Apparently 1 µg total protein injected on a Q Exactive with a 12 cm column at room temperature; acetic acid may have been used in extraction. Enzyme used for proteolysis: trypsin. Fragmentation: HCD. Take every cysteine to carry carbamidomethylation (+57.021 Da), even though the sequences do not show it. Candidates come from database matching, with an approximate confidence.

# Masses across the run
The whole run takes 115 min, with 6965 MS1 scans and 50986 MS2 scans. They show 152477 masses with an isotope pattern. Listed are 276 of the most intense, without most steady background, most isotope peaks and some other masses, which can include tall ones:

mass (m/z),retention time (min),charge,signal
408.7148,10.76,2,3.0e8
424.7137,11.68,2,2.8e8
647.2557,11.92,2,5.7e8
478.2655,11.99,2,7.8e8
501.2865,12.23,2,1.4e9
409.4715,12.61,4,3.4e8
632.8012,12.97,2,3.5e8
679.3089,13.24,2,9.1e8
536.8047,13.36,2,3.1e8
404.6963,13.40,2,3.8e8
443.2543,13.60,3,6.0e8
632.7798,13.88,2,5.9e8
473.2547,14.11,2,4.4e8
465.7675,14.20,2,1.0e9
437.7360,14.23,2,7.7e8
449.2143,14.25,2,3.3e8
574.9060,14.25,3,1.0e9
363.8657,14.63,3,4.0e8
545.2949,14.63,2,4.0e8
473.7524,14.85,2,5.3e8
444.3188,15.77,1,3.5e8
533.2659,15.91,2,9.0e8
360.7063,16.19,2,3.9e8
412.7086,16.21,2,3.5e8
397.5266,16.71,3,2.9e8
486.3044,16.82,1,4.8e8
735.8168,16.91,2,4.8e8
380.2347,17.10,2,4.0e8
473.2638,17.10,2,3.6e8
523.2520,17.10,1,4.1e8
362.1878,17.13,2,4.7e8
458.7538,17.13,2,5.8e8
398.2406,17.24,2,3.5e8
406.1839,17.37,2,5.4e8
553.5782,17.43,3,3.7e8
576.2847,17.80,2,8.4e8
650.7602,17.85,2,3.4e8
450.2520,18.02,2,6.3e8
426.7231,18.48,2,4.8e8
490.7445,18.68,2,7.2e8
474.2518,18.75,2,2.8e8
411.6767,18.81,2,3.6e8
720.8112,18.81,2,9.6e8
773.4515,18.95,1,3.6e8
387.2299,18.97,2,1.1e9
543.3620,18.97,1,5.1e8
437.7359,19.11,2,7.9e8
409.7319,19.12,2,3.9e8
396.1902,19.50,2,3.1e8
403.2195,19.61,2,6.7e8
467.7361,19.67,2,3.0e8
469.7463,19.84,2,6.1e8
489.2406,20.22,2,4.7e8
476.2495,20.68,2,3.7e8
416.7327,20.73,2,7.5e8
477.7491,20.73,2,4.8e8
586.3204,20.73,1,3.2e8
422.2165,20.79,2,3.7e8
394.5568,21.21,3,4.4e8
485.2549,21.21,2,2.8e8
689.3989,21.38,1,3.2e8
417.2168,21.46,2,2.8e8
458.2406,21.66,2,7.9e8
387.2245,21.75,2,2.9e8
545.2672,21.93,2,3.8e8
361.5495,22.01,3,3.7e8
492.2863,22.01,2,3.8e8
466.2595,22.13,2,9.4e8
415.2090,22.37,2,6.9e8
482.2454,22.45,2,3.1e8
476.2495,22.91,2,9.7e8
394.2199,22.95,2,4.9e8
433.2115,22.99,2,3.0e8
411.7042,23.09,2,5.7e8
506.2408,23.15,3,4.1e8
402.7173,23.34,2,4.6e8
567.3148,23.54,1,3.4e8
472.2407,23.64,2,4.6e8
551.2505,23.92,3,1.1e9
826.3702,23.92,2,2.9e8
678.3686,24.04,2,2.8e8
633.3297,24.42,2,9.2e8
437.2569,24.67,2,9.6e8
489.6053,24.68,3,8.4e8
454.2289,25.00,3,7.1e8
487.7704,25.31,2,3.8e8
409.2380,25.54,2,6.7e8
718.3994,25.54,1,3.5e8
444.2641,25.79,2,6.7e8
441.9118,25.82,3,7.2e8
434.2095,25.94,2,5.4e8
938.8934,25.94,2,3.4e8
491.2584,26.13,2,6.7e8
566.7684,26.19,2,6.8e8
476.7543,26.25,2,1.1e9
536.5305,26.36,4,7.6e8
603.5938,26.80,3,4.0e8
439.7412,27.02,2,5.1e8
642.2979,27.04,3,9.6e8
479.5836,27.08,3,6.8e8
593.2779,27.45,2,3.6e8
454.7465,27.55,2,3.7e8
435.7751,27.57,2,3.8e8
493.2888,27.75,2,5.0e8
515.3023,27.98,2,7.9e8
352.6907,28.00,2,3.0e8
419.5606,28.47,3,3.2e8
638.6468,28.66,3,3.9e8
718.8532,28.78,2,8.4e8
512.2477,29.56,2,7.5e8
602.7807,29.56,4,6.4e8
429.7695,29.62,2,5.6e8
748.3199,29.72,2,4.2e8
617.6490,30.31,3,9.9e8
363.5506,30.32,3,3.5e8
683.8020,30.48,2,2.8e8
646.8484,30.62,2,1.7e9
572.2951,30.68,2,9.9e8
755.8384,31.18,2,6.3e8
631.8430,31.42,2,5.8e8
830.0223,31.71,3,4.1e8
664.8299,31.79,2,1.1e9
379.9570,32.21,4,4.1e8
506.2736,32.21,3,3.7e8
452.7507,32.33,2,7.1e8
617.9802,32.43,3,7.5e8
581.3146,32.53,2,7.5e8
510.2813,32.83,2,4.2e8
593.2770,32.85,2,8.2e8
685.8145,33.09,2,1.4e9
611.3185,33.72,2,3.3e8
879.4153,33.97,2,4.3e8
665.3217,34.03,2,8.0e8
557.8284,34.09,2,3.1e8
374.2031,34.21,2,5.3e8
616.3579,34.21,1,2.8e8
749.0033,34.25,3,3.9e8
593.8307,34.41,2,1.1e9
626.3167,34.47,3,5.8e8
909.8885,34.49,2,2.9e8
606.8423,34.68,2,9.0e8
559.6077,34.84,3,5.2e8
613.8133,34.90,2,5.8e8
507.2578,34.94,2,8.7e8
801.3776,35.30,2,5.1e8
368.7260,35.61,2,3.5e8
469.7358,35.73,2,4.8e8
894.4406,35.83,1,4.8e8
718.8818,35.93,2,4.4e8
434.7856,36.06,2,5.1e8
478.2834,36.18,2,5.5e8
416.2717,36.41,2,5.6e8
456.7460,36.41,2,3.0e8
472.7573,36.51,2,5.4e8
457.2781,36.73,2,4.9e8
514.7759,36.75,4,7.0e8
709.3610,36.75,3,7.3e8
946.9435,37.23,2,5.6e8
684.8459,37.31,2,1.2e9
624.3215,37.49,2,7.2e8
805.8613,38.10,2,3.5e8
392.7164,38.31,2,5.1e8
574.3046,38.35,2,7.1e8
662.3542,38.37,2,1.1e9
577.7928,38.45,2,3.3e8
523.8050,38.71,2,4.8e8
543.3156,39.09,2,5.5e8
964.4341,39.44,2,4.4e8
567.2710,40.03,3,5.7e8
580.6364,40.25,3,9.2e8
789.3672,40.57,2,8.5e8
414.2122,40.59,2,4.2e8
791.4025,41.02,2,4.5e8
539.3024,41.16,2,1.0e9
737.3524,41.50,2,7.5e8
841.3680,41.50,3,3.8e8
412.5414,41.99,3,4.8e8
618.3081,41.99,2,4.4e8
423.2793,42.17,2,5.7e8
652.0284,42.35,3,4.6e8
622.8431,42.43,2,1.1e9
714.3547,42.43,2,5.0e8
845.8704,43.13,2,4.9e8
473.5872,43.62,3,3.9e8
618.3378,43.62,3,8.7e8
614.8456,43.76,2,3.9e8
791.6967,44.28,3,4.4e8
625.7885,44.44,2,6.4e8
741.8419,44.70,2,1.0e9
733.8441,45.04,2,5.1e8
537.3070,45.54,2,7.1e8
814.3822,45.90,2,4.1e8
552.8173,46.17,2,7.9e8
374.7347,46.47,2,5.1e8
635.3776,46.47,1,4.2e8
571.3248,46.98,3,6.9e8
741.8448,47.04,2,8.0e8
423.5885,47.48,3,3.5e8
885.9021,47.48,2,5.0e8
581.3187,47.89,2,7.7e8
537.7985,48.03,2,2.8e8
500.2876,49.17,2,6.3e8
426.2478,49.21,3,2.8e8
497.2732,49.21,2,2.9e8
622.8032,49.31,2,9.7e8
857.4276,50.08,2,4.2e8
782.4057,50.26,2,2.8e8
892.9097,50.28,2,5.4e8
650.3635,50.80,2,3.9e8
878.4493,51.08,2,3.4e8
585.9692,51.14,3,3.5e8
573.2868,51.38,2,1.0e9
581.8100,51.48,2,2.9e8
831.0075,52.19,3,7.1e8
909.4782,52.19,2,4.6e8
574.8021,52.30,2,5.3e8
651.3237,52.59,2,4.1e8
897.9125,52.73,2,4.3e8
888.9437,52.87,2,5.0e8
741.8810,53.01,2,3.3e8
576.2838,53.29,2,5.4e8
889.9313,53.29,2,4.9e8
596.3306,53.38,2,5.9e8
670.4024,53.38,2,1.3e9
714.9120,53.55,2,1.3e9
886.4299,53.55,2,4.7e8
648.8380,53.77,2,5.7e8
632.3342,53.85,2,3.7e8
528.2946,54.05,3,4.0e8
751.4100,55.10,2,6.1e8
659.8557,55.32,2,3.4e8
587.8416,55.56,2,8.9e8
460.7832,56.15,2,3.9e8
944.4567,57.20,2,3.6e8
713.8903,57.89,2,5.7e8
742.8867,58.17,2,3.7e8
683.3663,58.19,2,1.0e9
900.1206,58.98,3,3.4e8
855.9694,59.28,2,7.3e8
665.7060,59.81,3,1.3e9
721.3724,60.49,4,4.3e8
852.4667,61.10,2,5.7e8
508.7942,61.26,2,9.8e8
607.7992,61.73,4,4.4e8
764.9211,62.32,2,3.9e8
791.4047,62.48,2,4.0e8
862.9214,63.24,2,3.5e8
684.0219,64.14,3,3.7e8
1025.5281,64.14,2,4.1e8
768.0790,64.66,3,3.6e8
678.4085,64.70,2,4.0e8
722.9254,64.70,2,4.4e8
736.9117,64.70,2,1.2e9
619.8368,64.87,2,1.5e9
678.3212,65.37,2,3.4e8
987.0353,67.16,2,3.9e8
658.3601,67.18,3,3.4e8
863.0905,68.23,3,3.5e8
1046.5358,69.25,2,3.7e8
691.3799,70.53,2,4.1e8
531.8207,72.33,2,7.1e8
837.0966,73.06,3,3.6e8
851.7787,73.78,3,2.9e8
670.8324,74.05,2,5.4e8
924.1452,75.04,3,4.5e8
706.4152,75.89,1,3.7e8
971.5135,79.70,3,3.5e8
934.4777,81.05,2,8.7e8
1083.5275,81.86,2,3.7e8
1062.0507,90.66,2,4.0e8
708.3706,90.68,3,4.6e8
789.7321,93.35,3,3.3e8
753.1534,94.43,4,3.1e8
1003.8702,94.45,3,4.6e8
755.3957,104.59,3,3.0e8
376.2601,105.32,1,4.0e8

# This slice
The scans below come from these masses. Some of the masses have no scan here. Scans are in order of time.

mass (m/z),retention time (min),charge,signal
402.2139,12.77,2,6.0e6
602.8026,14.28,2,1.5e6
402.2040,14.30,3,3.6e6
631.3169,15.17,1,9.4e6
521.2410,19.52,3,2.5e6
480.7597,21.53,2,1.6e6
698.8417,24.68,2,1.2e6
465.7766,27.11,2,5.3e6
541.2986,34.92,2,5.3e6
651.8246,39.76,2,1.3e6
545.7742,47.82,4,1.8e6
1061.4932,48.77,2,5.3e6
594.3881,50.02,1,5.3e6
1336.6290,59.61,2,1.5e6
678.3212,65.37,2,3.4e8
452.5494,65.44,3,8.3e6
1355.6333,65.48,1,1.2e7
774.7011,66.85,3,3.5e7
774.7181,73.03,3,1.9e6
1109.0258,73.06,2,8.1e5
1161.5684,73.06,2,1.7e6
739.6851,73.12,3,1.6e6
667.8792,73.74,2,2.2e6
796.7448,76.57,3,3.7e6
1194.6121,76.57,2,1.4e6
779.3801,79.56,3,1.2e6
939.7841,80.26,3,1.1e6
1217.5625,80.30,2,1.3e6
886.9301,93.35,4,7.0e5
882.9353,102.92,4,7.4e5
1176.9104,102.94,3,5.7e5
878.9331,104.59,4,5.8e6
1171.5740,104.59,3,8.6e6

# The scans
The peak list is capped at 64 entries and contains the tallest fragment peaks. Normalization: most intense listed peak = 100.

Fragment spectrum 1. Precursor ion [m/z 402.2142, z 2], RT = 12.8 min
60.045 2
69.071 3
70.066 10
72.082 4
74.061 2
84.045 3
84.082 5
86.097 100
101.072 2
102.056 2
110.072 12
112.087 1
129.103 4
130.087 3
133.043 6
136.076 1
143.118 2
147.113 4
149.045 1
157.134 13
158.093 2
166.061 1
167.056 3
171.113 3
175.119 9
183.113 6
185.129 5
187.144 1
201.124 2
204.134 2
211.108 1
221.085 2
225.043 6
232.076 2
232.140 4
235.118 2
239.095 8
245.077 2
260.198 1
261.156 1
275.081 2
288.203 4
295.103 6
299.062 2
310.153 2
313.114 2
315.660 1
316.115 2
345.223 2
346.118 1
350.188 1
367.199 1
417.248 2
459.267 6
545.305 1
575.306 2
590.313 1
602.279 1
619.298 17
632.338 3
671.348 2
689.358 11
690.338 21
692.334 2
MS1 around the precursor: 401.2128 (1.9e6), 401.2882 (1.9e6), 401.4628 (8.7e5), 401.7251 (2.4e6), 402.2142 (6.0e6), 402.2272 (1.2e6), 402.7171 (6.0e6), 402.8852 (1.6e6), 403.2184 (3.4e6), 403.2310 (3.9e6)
Shortlist:
1. IACNIGR	99%
Peak identities: {"86.097": "imm L/I", "690.338": "y6", "619.298": "y5", "157.134": "a2", "175.119": "y1", "459.267": "y4", "133.043": "imm C(cam)", "185.129": "b2", "232.140": "y2", "171.113": "int IG", "275.081": "int CN", "345.223": "y3", "143.118": "int IG-CO", "232.076": "int AC", "310.153": "y5^2", "158.093": "y1-NH3", "112.087": "imm R-NH3", "346.118": "int ACN"}

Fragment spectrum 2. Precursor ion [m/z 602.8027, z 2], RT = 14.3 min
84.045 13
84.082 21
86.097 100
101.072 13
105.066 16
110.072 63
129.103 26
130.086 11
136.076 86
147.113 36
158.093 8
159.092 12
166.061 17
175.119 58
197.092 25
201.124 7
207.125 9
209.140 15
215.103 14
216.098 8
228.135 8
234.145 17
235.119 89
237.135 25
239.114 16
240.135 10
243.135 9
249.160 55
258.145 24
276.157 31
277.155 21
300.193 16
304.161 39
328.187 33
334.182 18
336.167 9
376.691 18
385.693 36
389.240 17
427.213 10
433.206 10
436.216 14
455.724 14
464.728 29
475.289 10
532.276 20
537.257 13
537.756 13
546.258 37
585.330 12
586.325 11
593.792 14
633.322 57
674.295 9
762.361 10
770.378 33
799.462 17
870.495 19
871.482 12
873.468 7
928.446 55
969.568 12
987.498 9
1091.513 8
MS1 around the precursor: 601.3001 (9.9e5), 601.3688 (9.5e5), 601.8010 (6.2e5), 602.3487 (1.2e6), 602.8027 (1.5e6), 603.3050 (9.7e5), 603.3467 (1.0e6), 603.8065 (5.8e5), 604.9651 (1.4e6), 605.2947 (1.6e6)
Shortlist:
1. LYGTHTVEER	99%
Peak identities: {"86.097": "imm L/I", "136.076": "imm Y", "110.072": "imm H", "175.119": "y1", "633.322": "y5", "249.160": "a2", "928.446": "y8", "304.161": "y2", "546.258": "y9^2", "385.693": "y6^2", "770.378": "y6", "464.728": "y8^2", "277.155": "b2", "532.276": "y4", "376.691": "y6-H2O^2", "239.114": "int TH", "593.792": "prec-H2O^2", "436.216": "y7^2", "455.724": "y8-H2O^2", "84.045": "imm E-H2O", "537.756": "y9-H2O^2 isotope", "537.257": "y9-H2O^2", "427.213": "y7-H2O^2", "433.206": "y3", "158.093": "y1-NH3", "1091.513": "y9", "201.124": "int TV"}

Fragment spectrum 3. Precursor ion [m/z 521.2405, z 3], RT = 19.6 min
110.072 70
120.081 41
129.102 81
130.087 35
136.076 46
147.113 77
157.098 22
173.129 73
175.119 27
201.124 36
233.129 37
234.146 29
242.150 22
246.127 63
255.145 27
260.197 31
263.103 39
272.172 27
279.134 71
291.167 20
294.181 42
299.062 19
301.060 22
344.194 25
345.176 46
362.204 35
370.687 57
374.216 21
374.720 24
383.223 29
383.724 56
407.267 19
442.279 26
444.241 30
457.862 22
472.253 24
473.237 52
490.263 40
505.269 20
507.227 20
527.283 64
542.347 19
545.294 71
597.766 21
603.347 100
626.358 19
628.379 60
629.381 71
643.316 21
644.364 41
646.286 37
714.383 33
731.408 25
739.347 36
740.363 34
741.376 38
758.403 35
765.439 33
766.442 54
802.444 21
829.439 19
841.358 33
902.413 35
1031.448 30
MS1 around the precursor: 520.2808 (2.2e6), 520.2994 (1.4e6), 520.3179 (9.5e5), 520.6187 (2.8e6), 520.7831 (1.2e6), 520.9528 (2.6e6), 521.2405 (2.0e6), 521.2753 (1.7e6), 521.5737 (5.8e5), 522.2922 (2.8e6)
Shortlist:
1. VGNPYEYSHENPR	99%
Peak identities: {"129.102": "a2", "110.072": "imm H", "136.076": "imm Y", "646.286": "y10^2", "739.347": "y6", "902.413": "y7", "1031.448": "y8", "175.119": "y1", "272.172": "y2", "255.145": "y2-NH3", "157.098": "b2", "597.766": "y9^2", "507.227": "y8-H2O^2"}
Probably co-isolated: KSEVTVNAQLQQSK [z=3] - y1 147.113, y2 234.146, b3 345.176, y3 362.204, y4 490.263, b5 545.294, y5 603.347, b6 644.364, y6 731.408, b7 758.403, y7 802.444, b8 829.439

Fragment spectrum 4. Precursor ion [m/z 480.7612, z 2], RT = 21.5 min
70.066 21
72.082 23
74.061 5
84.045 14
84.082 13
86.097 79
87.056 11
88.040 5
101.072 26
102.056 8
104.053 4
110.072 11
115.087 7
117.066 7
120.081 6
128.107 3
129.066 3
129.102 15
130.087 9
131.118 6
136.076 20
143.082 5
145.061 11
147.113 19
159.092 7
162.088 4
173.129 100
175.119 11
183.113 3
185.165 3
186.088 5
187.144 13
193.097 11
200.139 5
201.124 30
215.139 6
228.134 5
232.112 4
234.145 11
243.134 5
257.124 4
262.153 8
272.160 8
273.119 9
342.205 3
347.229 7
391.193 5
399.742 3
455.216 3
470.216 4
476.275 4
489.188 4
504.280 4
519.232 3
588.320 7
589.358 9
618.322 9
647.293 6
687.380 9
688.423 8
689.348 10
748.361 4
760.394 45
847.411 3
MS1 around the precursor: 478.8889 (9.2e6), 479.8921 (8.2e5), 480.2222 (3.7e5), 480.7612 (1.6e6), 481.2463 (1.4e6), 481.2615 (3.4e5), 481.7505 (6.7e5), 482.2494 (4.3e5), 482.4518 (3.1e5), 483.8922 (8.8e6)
Shortlist:
1. SIAANLESR	99%
Peak identities: {"173.129": "a2", "86.097": "imm L/I", "760.394": "y7", "201.124": "b2", "84.045": "imm E-H2O", "175.119": "y1", "87.056": "imm N", "689.348": "y6", "618.322": "y5", "272.160": "b3", "102.056": "imm E", "262.153": "y2", "115.087": "int AA-CO", "215.139": "int LE-CO", "243.134": "int LE", "186.088": "int AN", "200.139": "int NL-CO", "391.193": "y3", "228.134": "int NL", "143.082": "int AA", "504.280": "y4", "257.124": "int AAN", "183.113": "b2-H2O"}
Probably co-isolated: SGQVLEISK [z=2] - b2 145.061, y1 147.113, y2 234.145, b3 273.119, y3 347.229, y4 476.275, y5 589.358, y6 688.423

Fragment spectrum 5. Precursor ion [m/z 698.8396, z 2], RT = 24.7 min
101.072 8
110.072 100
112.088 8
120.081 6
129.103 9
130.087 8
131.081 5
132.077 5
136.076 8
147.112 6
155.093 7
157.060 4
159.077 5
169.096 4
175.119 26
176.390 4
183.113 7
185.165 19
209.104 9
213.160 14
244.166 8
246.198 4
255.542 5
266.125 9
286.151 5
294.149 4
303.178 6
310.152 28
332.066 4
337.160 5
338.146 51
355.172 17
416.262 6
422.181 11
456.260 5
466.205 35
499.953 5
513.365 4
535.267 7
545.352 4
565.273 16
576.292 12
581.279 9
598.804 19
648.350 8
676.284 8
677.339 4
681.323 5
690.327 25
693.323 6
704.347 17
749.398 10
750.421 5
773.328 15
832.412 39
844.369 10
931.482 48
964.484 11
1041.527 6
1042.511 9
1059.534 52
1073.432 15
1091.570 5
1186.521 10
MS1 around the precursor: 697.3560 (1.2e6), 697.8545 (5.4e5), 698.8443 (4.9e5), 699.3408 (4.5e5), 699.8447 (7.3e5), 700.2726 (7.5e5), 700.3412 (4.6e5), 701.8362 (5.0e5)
Shortlist:
1. [+42.0106]-SAHQVQQCLQR	99%
Peak identities: {"110.072": "imm H", "1059.534": "y8", "338.146": "b3", "931.482": "y7", "832.412": "y6", "466.205": "b4", "310.152": "a3", "175.119": "y1", "690.327": "prec-NH3^2", "598.804": "y9^2", "704.347": "y5", "565.273": "b5", "576.292": "y4", "1042.511": "y8-NH3", "266.125": "int HQ", "209.104": "int AH", "101.072": "imm Q", "112.088": "imm R-NH3", "416.262": "y3", "303.178": "y2", "337.160": "int AHQ", "286.151": "y2-NH3"}

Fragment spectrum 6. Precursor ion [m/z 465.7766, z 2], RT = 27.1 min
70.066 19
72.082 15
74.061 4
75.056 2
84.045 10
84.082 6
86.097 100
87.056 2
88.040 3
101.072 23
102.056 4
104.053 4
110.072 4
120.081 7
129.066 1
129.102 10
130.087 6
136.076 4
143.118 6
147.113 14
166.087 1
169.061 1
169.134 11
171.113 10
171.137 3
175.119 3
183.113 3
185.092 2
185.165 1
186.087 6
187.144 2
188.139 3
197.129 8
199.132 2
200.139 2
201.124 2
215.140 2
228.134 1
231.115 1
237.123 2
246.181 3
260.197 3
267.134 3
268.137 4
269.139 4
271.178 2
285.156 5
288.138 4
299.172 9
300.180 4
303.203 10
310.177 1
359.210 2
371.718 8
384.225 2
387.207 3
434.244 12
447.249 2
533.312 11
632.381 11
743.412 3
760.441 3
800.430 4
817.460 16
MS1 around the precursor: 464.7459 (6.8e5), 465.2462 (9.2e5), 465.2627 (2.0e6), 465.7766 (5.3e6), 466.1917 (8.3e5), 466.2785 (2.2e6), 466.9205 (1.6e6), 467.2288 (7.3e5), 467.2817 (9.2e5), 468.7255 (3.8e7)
Shortlist:
1. LGQVVMGVK	99%
Peak identities: {"86.097": "imm L/I", "101.072": "imm Q", "817.460": "y8", "72.082": "imm V", "147.113": "y1", "434.244": "y4", "533.312": "y5", "632.381": "y6", "303.203": "y3", "84.045": "imm Q-NH3", "129.102": "y1-H2O", "171.113": "b2", "299.172": "b3", "143.118": "a2", "130.087": "y1-NH3", "84.082": "imm K-NH3", "186.087": "int GQ", "285.156": "int GQV", "288.138": "int VMG", "104.053": "imm M", "800.430": "y8-NH3", "387.207": "int VVMG", "743.412": "y7-NH3", "246.181": "y2", "760.441": "y7", "200.139": "int QV-CO", "384.225": "int GQVV", "271.178": "a3", "231.115": "int VM", "228.134": "int QV"}

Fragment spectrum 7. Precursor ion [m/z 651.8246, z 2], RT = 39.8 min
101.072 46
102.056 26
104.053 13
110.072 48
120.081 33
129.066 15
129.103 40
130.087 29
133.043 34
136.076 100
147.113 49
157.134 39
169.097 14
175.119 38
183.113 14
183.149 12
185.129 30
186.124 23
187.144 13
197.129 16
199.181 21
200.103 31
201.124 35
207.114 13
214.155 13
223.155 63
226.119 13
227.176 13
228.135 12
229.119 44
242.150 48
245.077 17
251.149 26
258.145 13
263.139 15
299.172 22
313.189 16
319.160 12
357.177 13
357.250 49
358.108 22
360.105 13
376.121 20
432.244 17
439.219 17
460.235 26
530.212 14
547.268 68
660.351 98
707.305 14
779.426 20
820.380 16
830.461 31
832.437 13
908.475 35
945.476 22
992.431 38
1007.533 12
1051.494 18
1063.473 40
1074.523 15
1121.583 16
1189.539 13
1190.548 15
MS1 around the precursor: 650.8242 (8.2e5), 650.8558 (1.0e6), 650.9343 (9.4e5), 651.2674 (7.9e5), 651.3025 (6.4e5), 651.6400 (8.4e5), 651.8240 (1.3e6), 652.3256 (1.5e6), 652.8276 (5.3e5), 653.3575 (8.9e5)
Shortlist:
1. LDEDGIISPGMR	99%
Peak identities: {"660.351": "y6", "547.268": "y5", "229.119": "b2", "175.119": "y1", "201.124": "a2", "830.461": "y8", "102.056": "imm E", "460.235": "y4", "945.476": "y9", "1074.523": "y10", "1190.548": "y11 isotope", "530.212": "b5", "1189.539": "y11", "104.053": "imm M", "360.105": "int DED"}

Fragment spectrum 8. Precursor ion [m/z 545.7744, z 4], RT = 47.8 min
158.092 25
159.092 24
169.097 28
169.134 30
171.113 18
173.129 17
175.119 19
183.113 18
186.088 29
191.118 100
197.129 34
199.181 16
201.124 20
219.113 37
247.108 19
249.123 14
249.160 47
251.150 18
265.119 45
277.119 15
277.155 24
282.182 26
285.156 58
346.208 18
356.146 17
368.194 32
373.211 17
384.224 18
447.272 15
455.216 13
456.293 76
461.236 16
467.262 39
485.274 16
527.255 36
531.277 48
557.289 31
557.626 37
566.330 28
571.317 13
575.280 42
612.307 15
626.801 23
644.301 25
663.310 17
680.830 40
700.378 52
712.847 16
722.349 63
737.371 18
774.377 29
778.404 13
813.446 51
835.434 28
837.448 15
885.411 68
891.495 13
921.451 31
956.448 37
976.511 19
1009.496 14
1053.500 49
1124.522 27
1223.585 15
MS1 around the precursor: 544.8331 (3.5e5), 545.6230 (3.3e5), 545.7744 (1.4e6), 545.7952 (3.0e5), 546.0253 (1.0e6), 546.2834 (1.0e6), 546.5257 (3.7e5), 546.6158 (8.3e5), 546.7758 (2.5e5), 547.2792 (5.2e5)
Shortlist:
1. AFEYPVIHVN[+0.9840]GDHPEEVVK	98%
Peak identities: {"191.118": "a2", "680.830": "y12^2", "557.626": "y15^3 isotope", "219.113": "b2", "557.289": "y15^3", "835.434": "y15^2", "1124.522": "y10", "737.371": "y13^2", "663.310": "b12-H2O^2", "173.129": "y3^2", "356.146": "int PEE", "447.272": "int PVIH", "1223.585": "y11", "837.448": "y7", "1009.496": "y9", "455.216": "int PEEV"}

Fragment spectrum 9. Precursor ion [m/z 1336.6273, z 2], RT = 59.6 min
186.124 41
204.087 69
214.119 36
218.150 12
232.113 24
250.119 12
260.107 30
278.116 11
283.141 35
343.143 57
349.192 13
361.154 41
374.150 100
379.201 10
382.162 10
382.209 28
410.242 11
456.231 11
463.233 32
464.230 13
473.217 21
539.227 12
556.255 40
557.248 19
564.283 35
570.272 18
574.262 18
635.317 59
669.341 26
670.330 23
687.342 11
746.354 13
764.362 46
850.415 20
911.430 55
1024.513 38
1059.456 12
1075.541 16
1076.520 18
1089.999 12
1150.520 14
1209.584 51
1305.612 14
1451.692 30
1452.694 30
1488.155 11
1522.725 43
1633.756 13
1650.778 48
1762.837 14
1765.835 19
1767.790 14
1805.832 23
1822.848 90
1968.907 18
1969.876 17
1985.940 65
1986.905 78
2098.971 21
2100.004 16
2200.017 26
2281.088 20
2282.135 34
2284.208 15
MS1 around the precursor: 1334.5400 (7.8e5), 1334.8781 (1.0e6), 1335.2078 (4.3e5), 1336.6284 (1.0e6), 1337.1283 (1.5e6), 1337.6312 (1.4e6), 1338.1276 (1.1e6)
Shortlist:
1. NVCVTLYGDGAANQGQLFEATNMAK	99%
Peak identities: {"374.150": "b3", "1822.848": "y18", "1985.940": "y19", "635.317": "y6", "343.143": "int CVT-H2O", "911.430": "y8", "1209.584": "y11", "1650.778": "y16", "764.362": "y7", "1522.725": "y14", "186.124": "a2", "361.154": "int CVT", "556.255": "b5-H2O", "1024.513": "y9", "214.119": "b2", "564.283": "y5", "463.233": "y4", "260.107": "int VC", "1452.694": "y13 isotope", "1451.692": "y13", "2200.017": "y21", "669.341": "y12^2", "232.113": "int VC-CO", "1805.832": "y18-NH3", "670.330": "b6-NH3", "2098.971": "y20", "473.217": "b4", "2281.088": "y22-H2O", "850.415": "b7", "1765.835": "y17", "557.248": "b5-NH3", "1968.907": "y19-NH3", "574.262": "b5", "1150.520": "b11", "746.354": "y7-H2O", "349.192": "y3", "1633.756": "y16-NH3", "218.150": "y2", "687.342": "b6"}

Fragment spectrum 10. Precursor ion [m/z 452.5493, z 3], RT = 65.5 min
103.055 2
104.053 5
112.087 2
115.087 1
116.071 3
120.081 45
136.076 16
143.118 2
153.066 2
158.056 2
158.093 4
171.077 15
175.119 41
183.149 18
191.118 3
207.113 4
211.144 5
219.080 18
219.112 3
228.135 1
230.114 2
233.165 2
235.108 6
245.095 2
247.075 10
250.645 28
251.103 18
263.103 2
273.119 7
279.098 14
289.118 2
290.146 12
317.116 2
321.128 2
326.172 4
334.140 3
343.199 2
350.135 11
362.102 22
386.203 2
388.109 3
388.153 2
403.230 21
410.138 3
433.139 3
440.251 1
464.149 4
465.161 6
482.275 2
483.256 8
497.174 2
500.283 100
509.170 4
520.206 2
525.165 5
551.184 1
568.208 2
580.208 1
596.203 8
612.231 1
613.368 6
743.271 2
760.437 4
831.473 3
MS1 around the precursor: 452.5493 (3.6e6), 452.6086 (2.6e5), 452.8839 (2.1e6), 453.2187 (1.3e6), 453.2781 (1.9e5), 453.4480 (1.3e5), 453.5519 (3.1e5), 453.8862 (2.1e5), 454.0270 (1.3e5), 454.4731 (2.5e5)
Shortlist:
1. DMDYAFLPIDR	99%
Peak identities: {"500.283": "y4", "120.081": "imm F", "175.119": "y1", "250.645": "y4^2", "362.102": "b3", "403.230": "y3", "183.149": "int LP-CO", "251.103": "int DY-CO", "219.080": "a2", "136.076": "imm Y", "279.098": "int DY", "290.146": "y2", "350.135": "int DYA", "247.075": "b2", "596.203": "b5", "483.256": "y4-NH3", "273.119": "y2-NH3", "235.108": "int YA", "613.368": "y5", "104.053": "imm M", "211.144": "int LP", "525.165": "b4", "207.113": "int YA-CO", "158.093": "y1-NH3", "760.437": "y6", "326.172": "int PID", "191.118": "int AF-CO", "219.112": "int AF", "410.138": "int MDY", "831.473": "y7", "112.087": "imm R-NH3", "386.203": "y3-NH3", "497.174": "a4", "482.275": "y4-H2O", "743.271": "b6", "568.208": "a5"}

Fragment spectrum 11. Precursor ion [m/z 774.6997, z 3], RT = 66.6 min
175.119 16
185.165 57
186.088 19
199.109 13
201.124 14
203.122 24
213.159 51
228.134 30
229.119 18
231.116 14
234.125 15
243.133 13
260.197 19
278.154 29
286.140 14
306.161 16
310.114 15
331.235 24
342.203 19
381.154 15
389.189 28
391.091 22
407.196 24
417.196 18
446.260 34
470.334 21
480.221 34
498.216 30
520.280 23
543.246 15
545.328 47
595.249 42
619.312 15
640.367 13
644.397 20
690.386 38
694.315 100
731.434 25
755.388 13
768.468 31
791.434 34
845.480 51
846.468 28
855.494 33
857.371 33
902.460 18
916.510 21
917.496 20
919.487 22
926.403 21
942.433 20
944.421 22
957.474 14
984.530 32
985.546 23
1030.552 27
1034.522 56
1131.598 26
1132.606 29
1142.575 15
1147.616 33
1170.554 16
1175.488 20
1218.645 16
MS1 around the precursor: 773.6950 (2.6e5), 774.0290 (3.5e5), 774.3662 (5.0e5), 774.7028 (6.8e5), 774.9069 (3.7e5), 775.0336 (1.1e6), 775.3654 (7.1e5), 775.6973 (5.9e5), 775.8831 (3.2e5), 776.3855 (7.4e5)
Shortlist:
1. N[+0.9840]GHAVDVYSCALDQTGLLEMK	95%
Peak identities: {"694.315": "b7", "1034.522": "y9", "595.249": "b6", "690.386": "y6", "791.434": "y7", "480.221": "b5", "1147.616": "y10", "857.371": "b8", "278.154": "y2", "389.189": "y3-H2O", "407.196": "y3", "520.280": "y4", "944.421": "b9", "919.487": "y8", "926.403": "b9-H2O", "1175.488": "b11", "902.460": "y8-NH3", "1218.645": "y11", "310.114": "b3", "381.154": "b4", "286.140": "int AVD"}

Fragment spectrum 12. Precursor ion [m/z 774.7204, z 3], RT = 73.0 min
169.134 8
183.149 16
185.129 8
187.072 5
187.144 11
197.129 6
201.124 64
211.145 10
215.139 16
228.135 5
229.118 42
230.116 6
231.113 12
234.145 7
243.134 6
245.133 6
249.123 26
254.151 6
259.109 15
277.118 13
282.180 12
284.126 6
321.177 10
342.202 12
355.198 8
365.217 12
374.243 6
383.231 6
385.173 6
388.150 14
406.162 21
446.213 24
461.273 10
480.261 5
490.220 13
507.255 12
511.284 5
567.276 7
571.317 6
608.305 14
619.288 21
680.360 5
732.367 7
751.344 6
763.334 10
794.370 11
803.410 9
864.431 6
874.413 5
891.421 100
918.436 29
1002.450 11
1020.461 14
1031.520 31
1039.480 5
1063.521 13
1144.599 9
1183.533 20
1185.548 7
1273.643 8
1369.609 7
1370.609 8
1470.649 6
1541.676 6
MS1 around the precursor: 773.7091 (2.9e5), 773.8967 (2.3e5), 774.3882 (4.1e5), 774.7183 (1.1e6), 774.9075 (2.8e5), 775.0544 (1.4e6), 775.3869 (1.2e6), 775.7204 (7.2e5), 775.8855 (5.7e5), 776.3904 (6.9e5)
Shortlist:
1. DIITGAPIATWYEPGETWSSK	90%
Peak identities: {"891.421": "y8", "201.124": "a2", "229.118": "b2", "446.213": "y8^2", "1183.533": "y10", "215.139": "int IT", "183.149": "int PI-CO", "1020.461": "y9", "608.305": "y5", "282.180": "int API", "342.202": "b3", "507.255": "y4", "187.144": "int IT-CO", "794.370": "y7", "1002.450": "y9-H2O", "211.145": "int PI", "321.177": "y3", "1370.609": "y11 isotope", "185.129": "int IA", "234.145": "y2", "1369.609": "y11", "732.367": "int PIATWY", "571.317": "b6", "197.129": "int IT-H2O", "284.126": "int EPG", "1541.676": "y13", "383.231": "int PIAT", "1470.649": "y12", "385.173": "int PGET", "187.072": "int GE"}

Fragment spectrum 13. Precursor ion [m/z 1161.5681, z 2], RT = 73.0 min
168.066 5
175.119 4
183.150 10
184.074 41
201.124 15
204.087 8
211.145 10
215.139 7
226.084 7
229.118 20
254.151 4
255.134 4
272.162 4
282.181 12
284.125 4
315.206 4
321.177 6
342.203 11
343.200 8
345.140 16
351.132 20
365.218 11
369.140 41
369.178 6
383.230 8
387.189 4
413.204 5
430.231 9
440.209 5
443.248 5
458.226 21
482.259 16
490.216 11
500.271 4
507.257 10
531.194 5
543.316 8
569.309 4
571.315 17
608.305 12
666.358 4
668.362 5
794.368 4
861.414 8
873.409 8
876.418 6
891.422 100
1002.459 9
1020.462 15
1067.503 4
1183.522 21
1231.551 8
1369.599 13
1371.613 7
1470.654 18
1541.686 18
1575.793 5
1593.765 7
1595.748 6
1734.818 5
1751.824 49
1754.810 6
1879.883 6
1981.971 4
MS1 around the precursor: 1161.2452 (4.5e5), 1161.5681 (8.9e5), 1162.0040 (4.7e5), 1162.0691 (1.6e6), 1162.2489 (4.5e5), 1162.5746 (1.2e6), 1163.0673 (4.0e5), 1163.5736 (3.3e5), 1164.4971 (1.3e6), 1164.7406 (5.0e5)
Same neutral mass as scan 12, in a different charge state and at about the same time. The peaks in common include scan 12's y5, y7, y8, y9, y10, y11, y12 and y13.
Shortlist:
1. DIITGAPIATWYEPGETWSSK	99%
Peak identities: {"891.422": "y8", "1751.824": "y15", "1183.522": "y10", "229.118": "b2", "1541.686": "y13", "1470.654": "y12", "571.315": "b6", "482.259": "b5-H2O", "1020.462": "y9", "201.124": "a2", "1369.599": "y11", "608.305": "y5", "282.181": "int API", "342.203": "b3", "183.150": "int PI-CO", "507.257": "y4", "211.145": "int PI", "1002.459": "y9-H2O", "873.409": "y8-H2O", "543.316": "a6", "343.200": "int ITGA", "383.230": "int PIAT", "215.139": "int IT", "321.177": "y3", "876.418": "y15^2", "1879.883": "y17", "443.248": "b4", "668.362": "b7", "1734.818": "y15-NH3", "272.162": "int ITG", "500.271": "b5", "284.125": "int EPG", "794.368": "y7", "569.309": "int PIATW", "254.151": "int ITG-H2O"}

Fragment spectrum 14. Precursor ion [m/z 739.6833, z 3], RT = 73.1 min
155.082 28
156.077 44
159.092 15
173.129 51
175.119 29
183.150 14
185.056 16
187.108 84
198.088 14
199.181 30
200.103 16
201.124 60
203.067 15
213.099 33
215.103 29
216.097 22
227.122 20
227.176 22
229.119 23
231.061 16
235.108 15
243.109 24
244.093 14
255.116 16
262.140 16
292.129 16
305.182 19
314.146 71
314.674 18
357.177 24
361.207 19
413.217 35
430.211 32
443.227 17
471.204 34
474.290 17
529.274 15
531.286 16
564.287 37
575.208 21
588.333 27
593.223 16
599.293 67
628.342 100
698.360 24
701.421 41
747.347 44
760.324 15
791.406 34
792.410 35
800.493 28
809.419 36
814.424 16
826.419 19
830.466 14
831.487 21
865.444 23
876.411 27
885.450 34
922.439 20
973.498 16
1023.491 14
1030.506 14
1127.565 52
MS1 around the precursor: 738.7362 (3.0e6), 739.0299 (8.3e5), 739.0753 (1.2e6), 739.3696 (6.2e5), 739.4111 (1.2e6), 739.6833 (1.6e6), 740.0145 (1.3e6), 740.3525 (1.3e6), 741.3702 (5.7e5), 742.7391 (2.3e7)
Shortlist:
1. DDFNTLAAQNPGFQVWVTGH	99%
Peak identities: {"314.146": "y3", "599.293": "y5", "1127.565": "y10", "156.077": "y1", "564.287": "y10^2", "413.217": "y4", "213.099": "y2", "430.211": "int PGFQ", "698.360": "y6", "575.208": "b5-H2O", "826.419": "y7", "593.223": "b5", "231.061": "b2", "973.498": "y8", "203.067": "a2", "159.092": "imm W", "529.274": "int PGFQV", "760.324": "b7-NH3", "1030.506": "y9"}

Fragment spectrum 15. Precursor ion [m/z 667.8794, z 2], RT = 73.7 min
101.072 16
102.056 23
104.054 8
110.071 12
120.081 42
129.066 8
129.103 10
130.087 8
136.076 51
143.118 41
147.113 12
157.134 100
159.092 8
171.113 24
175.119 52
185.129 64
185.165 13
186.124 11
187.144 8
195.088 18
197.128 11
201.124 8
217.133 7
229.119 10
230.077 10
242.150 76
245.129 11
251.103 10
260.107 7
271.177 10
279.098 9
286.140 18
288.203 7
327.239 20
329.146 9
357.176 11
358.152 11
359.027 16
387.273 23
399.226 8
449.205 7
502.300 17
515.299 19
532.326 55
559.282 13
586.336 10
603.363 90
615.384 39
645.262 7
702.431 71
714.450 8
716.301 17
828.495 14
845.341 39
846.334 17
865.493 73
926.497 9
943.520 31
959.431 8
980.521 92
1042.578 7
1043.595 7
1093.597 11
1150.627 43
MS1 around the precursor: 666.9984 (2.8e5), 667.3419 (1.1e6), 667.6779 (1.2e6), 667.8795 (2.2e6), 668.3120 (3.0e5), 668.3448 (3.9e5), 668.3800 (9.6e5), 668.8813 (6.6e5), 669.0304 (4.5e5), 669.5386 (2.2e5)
Shortlist:
1. ALGLDYVAPFLR	99%
Peak identities: {"157.134": "a2", "980.521": "y8", "603.363": "y5", "242.150": "b3", "865.493": "y7", "702.431": "y6", "185.129": "b2", "532.326": "y4", "175.119": "y1", "136.076": "imm Y", "1150.627": "y10", "120.081": "imm F", "143.118": "int LG-CO", "171.113": "int LG", "515.299": "y4-NH3", "286.140": "int GLD", "1093.597": "y9", "245.129": "int PF", "229.119": "int LD", "271.177": "y2-NH3", "251.103": "int DY-CO", "586.336": "y5-NH3", "279.098": "int DY", "201.124": "int LD-CO", "399.226": "int LGLD", "288.203": "y2", "217.133": "int PF-CO", "449.205": "int GLDY"}
Probably co-isolated: GHYTEGAELVDNVLDVIR [z=3] - b2 195.088, b3 358.152, y3 387.273, y4 502.300, y5 615.384, b6 645.262, y6 714.450, b7 716.301, y7 828.495, b8 845.341, y8 943.520

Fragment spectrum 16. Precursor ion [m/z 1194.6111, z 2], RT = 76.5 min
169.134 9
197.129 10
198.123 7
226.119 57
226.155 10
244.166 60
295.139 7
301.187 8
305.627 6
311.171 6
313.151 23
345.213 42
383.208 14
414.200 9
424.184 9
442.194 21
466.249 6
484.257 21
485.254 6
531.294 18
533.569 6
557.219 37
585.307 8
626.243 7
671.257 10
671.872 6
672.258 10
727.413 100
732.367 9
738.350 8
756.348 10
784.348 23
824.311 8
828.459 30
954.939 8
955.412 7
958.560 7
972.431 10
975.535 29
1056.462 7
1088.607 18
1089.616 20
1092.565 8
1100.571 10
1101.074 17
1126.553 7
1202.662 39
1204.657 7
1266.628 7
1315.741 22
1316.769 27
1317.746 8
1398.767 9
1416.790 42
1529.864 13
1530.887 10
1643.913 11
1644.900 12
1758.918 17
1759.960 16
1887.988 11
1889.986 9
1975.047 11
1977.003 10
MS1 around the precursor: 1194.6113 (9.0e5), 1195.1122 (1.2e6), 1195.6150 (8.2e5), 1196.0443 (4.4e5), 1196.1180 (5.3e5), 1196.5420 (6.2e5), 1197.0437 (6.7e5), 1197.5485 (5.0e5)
Shortlist:
1. TSPQSEDNLTLNIFTPVWTPK	99%
Peak identities: {"727.413": "y6", "244.166": "y2", "226.119": "int PQ", "1416.790": "y12", "345.213": "y3", "1202.662": "y10", "557.219": "int PQSED", "828.459": "y7", "975.535": "y8", "313.151": "int SPQ", "1315.741": "y11", "484.257": "int TPVW", "442.194": "int PQSE", "1089.616": "y9 isotope", "531.294": "y4", "1088.607": "y9", "1758.918": "y15", "1101.074": "y19^2 isotope", "383.208": "int PVW", "1529.864": "y13", "1975.047": "y17", "1887.988": "y16", "1643.913": "y14", "972.431": "b9", "226.155": "y2-H2O", "197.129": "int PV", "1100.571": "y19^2", "169.134": "int PV-CO", "414.200": "b4", "1398.767": "y12-H2O", "1056.462": "b10-NH3", "198.123": "int PQ-CO", "955.412": "b9-NH3", "295.139": "int SPQ-H2O"}

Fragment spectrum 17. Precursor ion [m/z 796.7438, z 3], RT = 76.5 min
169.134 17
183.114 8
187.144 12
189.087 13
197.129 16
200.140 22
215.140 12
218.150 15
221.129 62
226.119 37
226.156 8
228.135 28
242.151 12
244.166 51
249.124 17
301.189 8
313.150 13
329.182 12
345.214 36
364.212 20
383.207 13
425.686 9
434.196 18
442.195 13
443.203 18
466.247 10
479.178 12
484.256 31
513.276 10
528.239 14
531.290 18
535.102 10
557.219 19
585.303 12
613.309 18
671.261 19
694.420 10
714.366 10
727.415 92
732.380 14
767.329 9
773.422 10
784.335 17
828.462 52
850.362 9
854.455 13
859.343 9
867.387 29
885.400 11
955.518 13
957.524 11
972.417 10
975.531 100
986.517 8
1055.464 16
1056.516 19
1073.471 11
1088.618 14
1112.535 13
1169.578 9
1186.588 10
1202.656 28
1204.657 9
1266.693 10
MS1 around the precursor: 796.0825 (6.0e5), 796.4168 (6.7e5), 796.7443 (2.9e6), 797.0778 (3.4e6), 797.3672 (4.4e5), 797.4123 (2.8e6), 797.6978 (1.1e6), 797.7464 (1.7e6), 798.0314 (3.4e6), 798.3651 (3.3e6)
Same neutral mass as scan 16, at another charge and at about the same time. Recurring here: scan 16's y2, y3, y4, y6, y7, y8, y9 and y10.
Shortlist:
1. TSPQSEDNLTLNIFTPVWTPK	99%
Peak identities: {"975.531": "y8", "727.415": "y6", "828.462": "y7", "244.166": "y2", "345.214": "y3", "484.256": "int TPVW", "1202.656": "y10", "364.212": "y6^2", "557.219": "int PQSED", "671.261": "int PQSEDN", "531.290": "y4", "1055.464": "b10-H2O", "1088.618": "y9", "313.150": "int SPQ", "442.195": "int PQSE", "189.087": "b2", "383.207": "int PVW", "329.182": "int NLT", "957.524": "y8-H2O", "1073.471": "b10", "859.343": "b8", "226.156": "y2-H2O"}

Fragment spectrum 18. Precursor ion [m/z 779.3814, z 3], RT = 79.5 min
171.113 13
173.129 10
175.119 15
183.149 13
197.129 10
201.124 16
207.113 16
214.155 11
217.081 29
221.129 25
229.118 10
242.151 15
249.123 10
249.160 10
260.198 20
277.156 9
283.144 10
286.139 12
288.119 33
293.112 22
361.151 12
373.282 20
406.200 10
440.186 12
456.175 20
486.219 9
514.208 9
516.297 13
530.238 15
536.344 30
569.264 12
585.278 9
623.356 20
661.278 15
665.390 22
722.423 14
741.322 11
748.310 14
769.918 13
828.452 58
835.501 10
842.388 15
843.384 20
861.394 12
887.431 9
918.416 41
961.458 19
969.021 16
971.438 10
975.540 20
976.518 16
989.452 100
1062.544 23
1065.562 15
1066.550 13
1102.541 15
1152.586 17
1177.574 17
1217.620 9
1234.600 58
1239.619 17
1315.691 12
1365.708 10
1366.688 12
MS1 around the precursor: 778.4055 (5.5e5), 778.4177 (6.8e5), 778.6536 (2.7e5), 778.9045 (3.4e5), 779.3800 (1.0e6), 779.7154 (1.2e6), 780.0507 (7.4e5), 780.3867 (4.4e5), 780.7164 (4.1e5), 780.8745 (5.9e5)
Shortlist:
1. FTGSHMSLGALGDSFYEYLIK	99%
Peak identities: {"989.452": "b10", "1234.600": "y10", "828.452": "y6", "918.416": "b9", "536.344": "y4", "221.129": "a2", "1062.544": "y8", "293.112": "int YE", "665.390": "y5", "260.198": "y2", "843.384": "b8-H2O", "373.282": "y3", "456.175": "int YEY", "961.458": "a10", "1177.574": "y9", "201.124": "int SL", "1102.541": "b11", "242.151": "int LGA", "661.278": "b6", "530.238": "b5", "748.310": "b7", "171.113": "int LG", "440.186": "int FYE", "861.394": "b8", "569.264": "int YEYL", "286.139": "int LGD", "249.160": "int YL-CO", "173.129": "int SL-CO", "249.123": "b2", "971.438": "b10-H2O", "406.200": "int EYL", "277.156": "int YL", "486.219": "b10-H2O^2"}

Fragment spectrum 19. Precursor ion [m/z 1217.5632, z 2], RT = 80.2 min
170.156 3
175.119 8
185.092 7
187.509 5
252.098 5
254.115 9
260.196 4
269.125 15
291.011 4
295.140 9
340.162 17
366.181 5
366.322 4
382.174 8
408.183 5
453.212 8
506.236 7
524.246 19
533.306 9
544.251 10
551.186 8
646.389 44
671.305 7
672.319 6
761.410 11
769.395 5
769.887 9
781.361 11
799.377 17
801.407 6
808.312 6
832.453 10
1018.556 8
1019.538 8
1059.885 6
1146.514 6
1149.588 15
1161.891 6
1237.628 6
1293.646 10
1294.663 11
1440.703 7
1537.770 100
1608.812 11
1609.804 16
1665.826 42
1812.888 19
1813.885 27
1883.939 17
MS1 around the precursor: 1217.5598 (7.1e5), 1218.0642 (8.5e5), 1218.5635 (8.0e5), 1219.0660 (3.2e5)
Shortlist: no reliable match

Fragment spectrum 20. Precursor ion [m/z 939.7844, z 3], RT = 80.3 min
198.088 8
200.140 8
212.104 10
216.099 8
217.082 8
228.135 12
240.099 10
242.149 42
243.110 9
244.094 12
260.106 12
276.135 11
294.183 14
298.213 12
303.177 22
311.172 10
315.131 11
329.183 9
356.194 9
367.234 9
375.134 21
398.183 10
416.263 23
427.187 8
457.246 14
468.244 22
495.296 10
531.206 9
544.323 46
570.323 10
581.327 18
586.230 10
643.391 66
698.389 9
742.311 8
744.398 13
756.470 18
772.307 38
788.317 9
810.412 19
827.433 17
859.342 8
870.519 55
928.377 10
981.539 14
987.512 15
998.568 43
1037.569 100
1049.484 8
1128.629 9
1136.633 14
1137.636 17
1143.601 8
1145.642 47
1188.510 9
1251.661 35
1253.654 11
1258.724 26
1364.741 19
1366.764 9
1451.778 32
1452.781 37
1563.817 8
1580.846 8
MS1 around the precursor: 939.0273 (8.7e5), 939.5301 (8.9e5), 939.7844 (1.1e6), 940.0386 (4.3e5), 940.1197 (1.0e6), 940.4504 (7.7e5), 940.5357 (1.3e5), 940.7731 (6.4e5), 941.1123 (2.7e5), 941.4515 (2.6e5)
Shortlist:
1. MQDPNWSEQADEQLFQNIVQLQR	99%
Peak identities: {"643.391": "y5", "870.519": "y7", "1145.642": "y9", "544.323": "y4", "998.568": "y8", "772.307": "b6", "1258.724": "y10", "416.263": "y3", "303.177": "y2", "375.134": "b3", "756.470": "y6", "981.539": "y8-NH3", "260.106": "b2", "315.131": "int QAD", "586.230": "b5", "398.183": "int PNW", "356.194": "int QNI", "1128.629": "y9-NH3", "742.311": "int PNWSEQ", "859.342": "b7"}
Probably co-isolated: ALLQSLDVPIEQLYFK [z=2] - y2 294.183, b3 298.213, y3 457.246, y5 698.389, y6 827.433, y8 1037.569, y9 1136.633, y10 1251.661, y11 1364.741, y12 1451.778

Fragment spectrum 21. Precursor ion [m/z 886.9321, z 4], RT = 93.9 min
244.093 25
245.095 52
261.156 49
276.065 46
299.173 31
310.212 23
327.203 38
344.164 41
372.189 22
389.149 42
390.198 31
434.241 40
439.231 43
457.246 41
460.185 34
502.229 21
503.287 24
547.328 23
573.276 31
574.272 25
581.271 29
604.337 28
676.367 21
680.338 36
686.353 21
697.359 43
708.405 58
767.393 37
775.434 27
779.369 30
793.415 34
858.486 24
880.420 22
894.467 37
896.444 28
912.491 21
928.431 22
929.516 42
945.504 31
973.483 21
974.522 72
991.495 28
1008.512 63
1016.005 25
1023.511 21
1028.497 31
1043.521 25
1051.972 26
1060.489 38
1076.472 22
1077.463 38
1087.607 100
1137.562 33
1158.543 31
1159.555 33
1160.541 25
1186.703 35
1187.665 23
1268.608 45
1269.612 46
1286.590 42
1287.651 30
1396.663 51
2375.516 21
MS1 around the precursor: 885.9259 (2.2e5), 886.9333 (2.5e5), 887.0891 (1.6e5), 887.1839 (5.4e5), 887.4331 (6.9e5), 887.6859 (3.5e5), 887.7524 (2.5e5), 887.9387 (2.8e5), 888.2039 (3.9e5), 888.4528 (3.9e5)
Shortlist:
1. INAQGNVLSQWTLPM[+15.9949]VLM[+15.9949]TEQDFEYTLENK	90%
Peak identities: {"1008.512": "b10-NH3", "261.156": "y2", "1269.612": "y10-H2O isotope", "1268.608": "y10-H2O", "697.359": "b7", "1286.590": "y10", "344.164": "int PM[+15.9949]V", "1060.489": "y17^2", "327.203": "int NVL", "767.393": "y6", "680.338": "b7-NH3", "793.415": "b8-NH3", "1159.555": "y9 isotope", "1158.543": "y9", "390.198": "y3", "299.173": "b3", "581.271": "b6-NH3", "896.444": "y7", "604.337": "y5", "1051.972": "y17-NH3^2", "1043.521": "y8", "503.287": "y4", "372.189": "y3-H2O"}

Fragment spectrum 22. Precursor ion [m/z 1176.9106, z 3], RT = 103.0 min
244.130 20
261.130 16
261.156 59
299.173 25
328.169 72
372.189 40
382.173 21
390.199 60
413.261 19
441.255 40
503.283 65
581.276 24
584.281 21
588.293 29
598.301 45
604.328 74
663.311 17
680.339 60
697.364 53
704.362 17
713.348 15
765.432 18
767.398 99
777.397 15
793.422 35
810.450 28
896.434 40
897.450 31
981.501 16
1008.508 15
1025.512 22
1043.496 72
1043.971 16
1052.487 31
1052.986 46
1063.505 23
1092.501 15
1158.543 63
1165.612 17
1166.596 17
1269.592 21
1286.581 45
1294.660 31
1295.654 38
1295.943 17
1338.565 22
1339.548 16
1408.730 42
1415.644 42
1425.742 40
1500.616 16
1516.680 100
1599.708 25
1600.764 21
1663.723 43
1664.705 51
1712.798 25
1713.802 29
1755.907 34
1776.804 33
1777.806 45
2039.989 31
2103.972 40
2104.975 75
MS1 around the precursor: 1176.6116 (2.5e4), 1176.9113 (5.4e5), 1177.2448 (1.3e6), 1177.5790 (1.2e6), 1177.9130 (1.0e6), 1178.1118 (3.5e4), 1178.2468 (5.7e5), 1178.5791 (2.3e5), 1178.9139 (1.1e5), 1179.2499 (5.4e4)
Relative to scan 21, this peptide measures about 15.99 Da lighter. Recurring here: that scan's y2, y3, y4, y5, y6, y7, y9 and y10. Shifted by that mass, divided by the ion's charge: that scan's y17^2 to 1052.487.
Shortlist:
1. INAQGNVLSQWTLPMVLM[+15.9949]TEQDFEYTLENK	99%
Peak identities: {"1516.680": "y12", "767.398": "y6", "2104.975": "y17 isotope", "604.328": "y5", "328.169": "int PMV", "1043.496": "y8", "503.283": "y4", "1158.543": "y9", "680.339": "b7-NH3", "390.199": "y3", "261.156": "y2", "697.364": "b7", "1052.986": "y17^2 isotope", "1777.806": "y14 isotope", "598.301": "b6", "1286.581": "y10", "1663.723": "y13", "1415.644": "y11", "1408.730": "b13-NH3", "896.434": "y7", "2103.972": "y17", "1425.742": "b13", "372.189": "y3-H2O", "441.255": "int LPMV", "1295.654": "b12-NH3", "793.422": "b8-NH3", "1776.804": "y14", "1052.487": "y17^2", "1294.660": "b12-H2O", "588.293": "int PMVLM[+15.9949]", "1713.802": "y14-CH4SO isotope", "810.450": "b8", "299.173": "b3", "1712.798": "y14-CH4SO", "581.276": "b6-NH3", "1025.512": "y8-H2O", "244.130": "y2-NH3", "1043.971": "y17-NH3^2", "1008.508": "b10-NH3"}

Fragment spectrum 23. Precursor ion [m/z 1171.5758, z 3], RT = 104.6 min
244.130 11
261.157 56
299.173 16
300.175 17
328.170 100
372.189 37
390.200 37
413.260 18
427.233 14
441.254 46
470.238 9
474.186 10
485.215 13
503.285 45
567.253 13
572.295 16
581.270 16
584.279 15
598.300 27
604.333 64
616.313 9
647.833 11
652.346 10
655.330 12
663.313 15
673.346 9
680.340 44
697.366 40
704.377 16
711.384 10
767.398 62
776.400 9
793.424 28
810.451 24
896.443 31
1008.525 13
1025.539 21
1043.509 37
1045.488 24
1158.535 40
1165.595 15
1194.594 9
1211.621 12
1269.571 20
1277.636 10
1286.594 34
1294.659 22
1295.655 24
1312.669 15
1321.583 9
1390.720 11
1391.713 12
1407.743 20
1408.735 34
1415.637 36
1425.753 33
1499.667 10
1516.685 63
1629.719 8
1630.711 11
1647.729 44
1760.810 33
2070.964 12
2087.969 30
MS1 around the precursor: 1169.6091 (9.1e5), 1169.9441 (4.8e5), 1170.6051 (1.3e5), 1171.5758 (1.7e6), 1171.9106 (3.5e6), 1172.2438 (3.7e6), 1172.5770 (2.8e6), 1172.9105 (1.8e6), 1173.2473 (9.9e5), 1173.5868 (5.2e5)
Against scan 22, this peptide measures about 16.00 Da lighter. Recurring here: scan 22's y5, y6, y7, y8, y9, y10, y11 and y12. Moved by the same mass: that scan's y13 to 1647.729, y14 to 1760.810, y17 to 2087.969.
Shortlist:
1. INAQGNVLSQWTLPMVLMTEQDFEYTLENK	99%
Peak identities: {"328.170": "int PMV", "604.333": "y5", "1516.685": "y12", "767.398": "y6", "261.157": "y2", "441.254": "int LPMV", "503.285": "y4", "680.340": "b7-NH3", "1647.729": "y13", "1158.535": "y9", "697.366": "b7", "1043.509": "y8", "390.200": "y3", "372.189": "y3-H2O", "1415.637": "y11", "1286.594": "y10", "1408.735": "b13-NH3", "1425.753": "b13", "1760.810": "y14", "896.443": "y7", "2087.969": "y17", "793.424": "b8-NH3", "598.300": "b6", "1295.655": "b12-H2O isotope", "810.451": "b8", "1294.659": "b12-H2O", "1025.539": "b10", "1269.571": "y10-NH3", "1407.743": "b13-H2O", "572.295": "int PMVLM", "581.270": "b6-NH3", "299.173": "b3", "1312.669": "b12", "427.233": "b4", "1211.621": "b11", "2070.964": "y17-NH3", "1630.711": "y13-NH3", "244.130": "y2-NH3", "1499.667": "y12-NH3", "474.186": "int TEQD", "1194.594": "b11-NH3", "673.346": "int PMVLMT", "1629.719": "y13-H2O"}

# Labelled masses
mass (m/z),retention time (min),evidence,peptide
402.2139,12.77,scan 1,IACNIGR
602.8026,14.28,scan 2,LYGTHTVEER
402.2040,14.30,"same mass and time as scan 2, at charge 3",LYGTHTVEER
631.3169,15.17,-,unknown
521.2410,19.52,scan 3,VGNPYEYSHENPR
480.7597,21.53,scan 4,SIAANLESR
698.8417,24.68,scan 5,[+42.0106]-SAHQVQQCLQR
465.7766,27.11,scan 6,LGQVVMGVK
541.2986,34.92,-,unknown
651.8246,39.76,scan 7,LDEDGIISPGMR
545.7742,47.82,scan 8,AFEYPVIHVN[+0.9840]GDHPEEVVK
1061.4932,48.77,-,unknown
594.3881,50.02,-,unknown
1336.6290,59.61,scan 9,NVCVTLYGDGAANQGQLFEATNMAK
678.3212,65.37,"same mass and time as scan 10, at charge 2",DMDYAFLPIDR
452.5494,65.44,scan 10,DMDYAFLPIDR
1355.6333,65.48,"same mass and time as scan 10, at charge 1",DMDYAFLPIDR
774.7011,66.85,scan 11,N[+0.9840]GHAVDVYSCALDQTGLLEMK
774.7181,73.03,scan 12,DIITGAPIATWYEPGETWSSK
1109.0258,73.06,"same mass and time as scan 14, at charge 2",DDFNTLAAQNPGFQVWVTGH
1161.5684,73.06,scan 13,DIITGAPIATWYEPGETWSSK
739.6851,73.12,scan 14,DDFNTLAAQNPGFQVWVTGH
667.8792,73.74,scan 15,ALGLDYVAPFLR
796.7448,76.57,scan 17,TSPQSEDNLTLNIFTPVWTPK
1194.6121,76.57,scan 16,TSPQSEDNLTLNIFTPVWTPK
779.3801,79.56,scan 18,FTGSHMSLGALGDSFYEYLIK
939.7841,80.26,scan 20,MQDPNWSEQADEQLFQNIVQLQR
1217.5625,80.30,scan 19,unknown
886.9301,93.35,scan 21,INAQGNVLSQWTLPM[+15.9949]VLM[+15.9949]TEQDFEYTLENK
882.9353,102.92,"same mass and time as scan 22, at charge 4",INAQGNVLSQWTLPMVLM[+15.9949]TEQDFEYTLENK
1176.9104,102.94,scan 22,INAQGNVLSQWTLPMVLM[+15.9949]TEQDFEYTLENK
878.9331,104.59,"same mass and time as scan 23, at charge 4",INAQGNVLSQWTLPMVLMTEQDFEYTLENK
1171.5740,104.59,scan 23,INAQGNVLSQWTLPMVLMTEQDFEYTLENK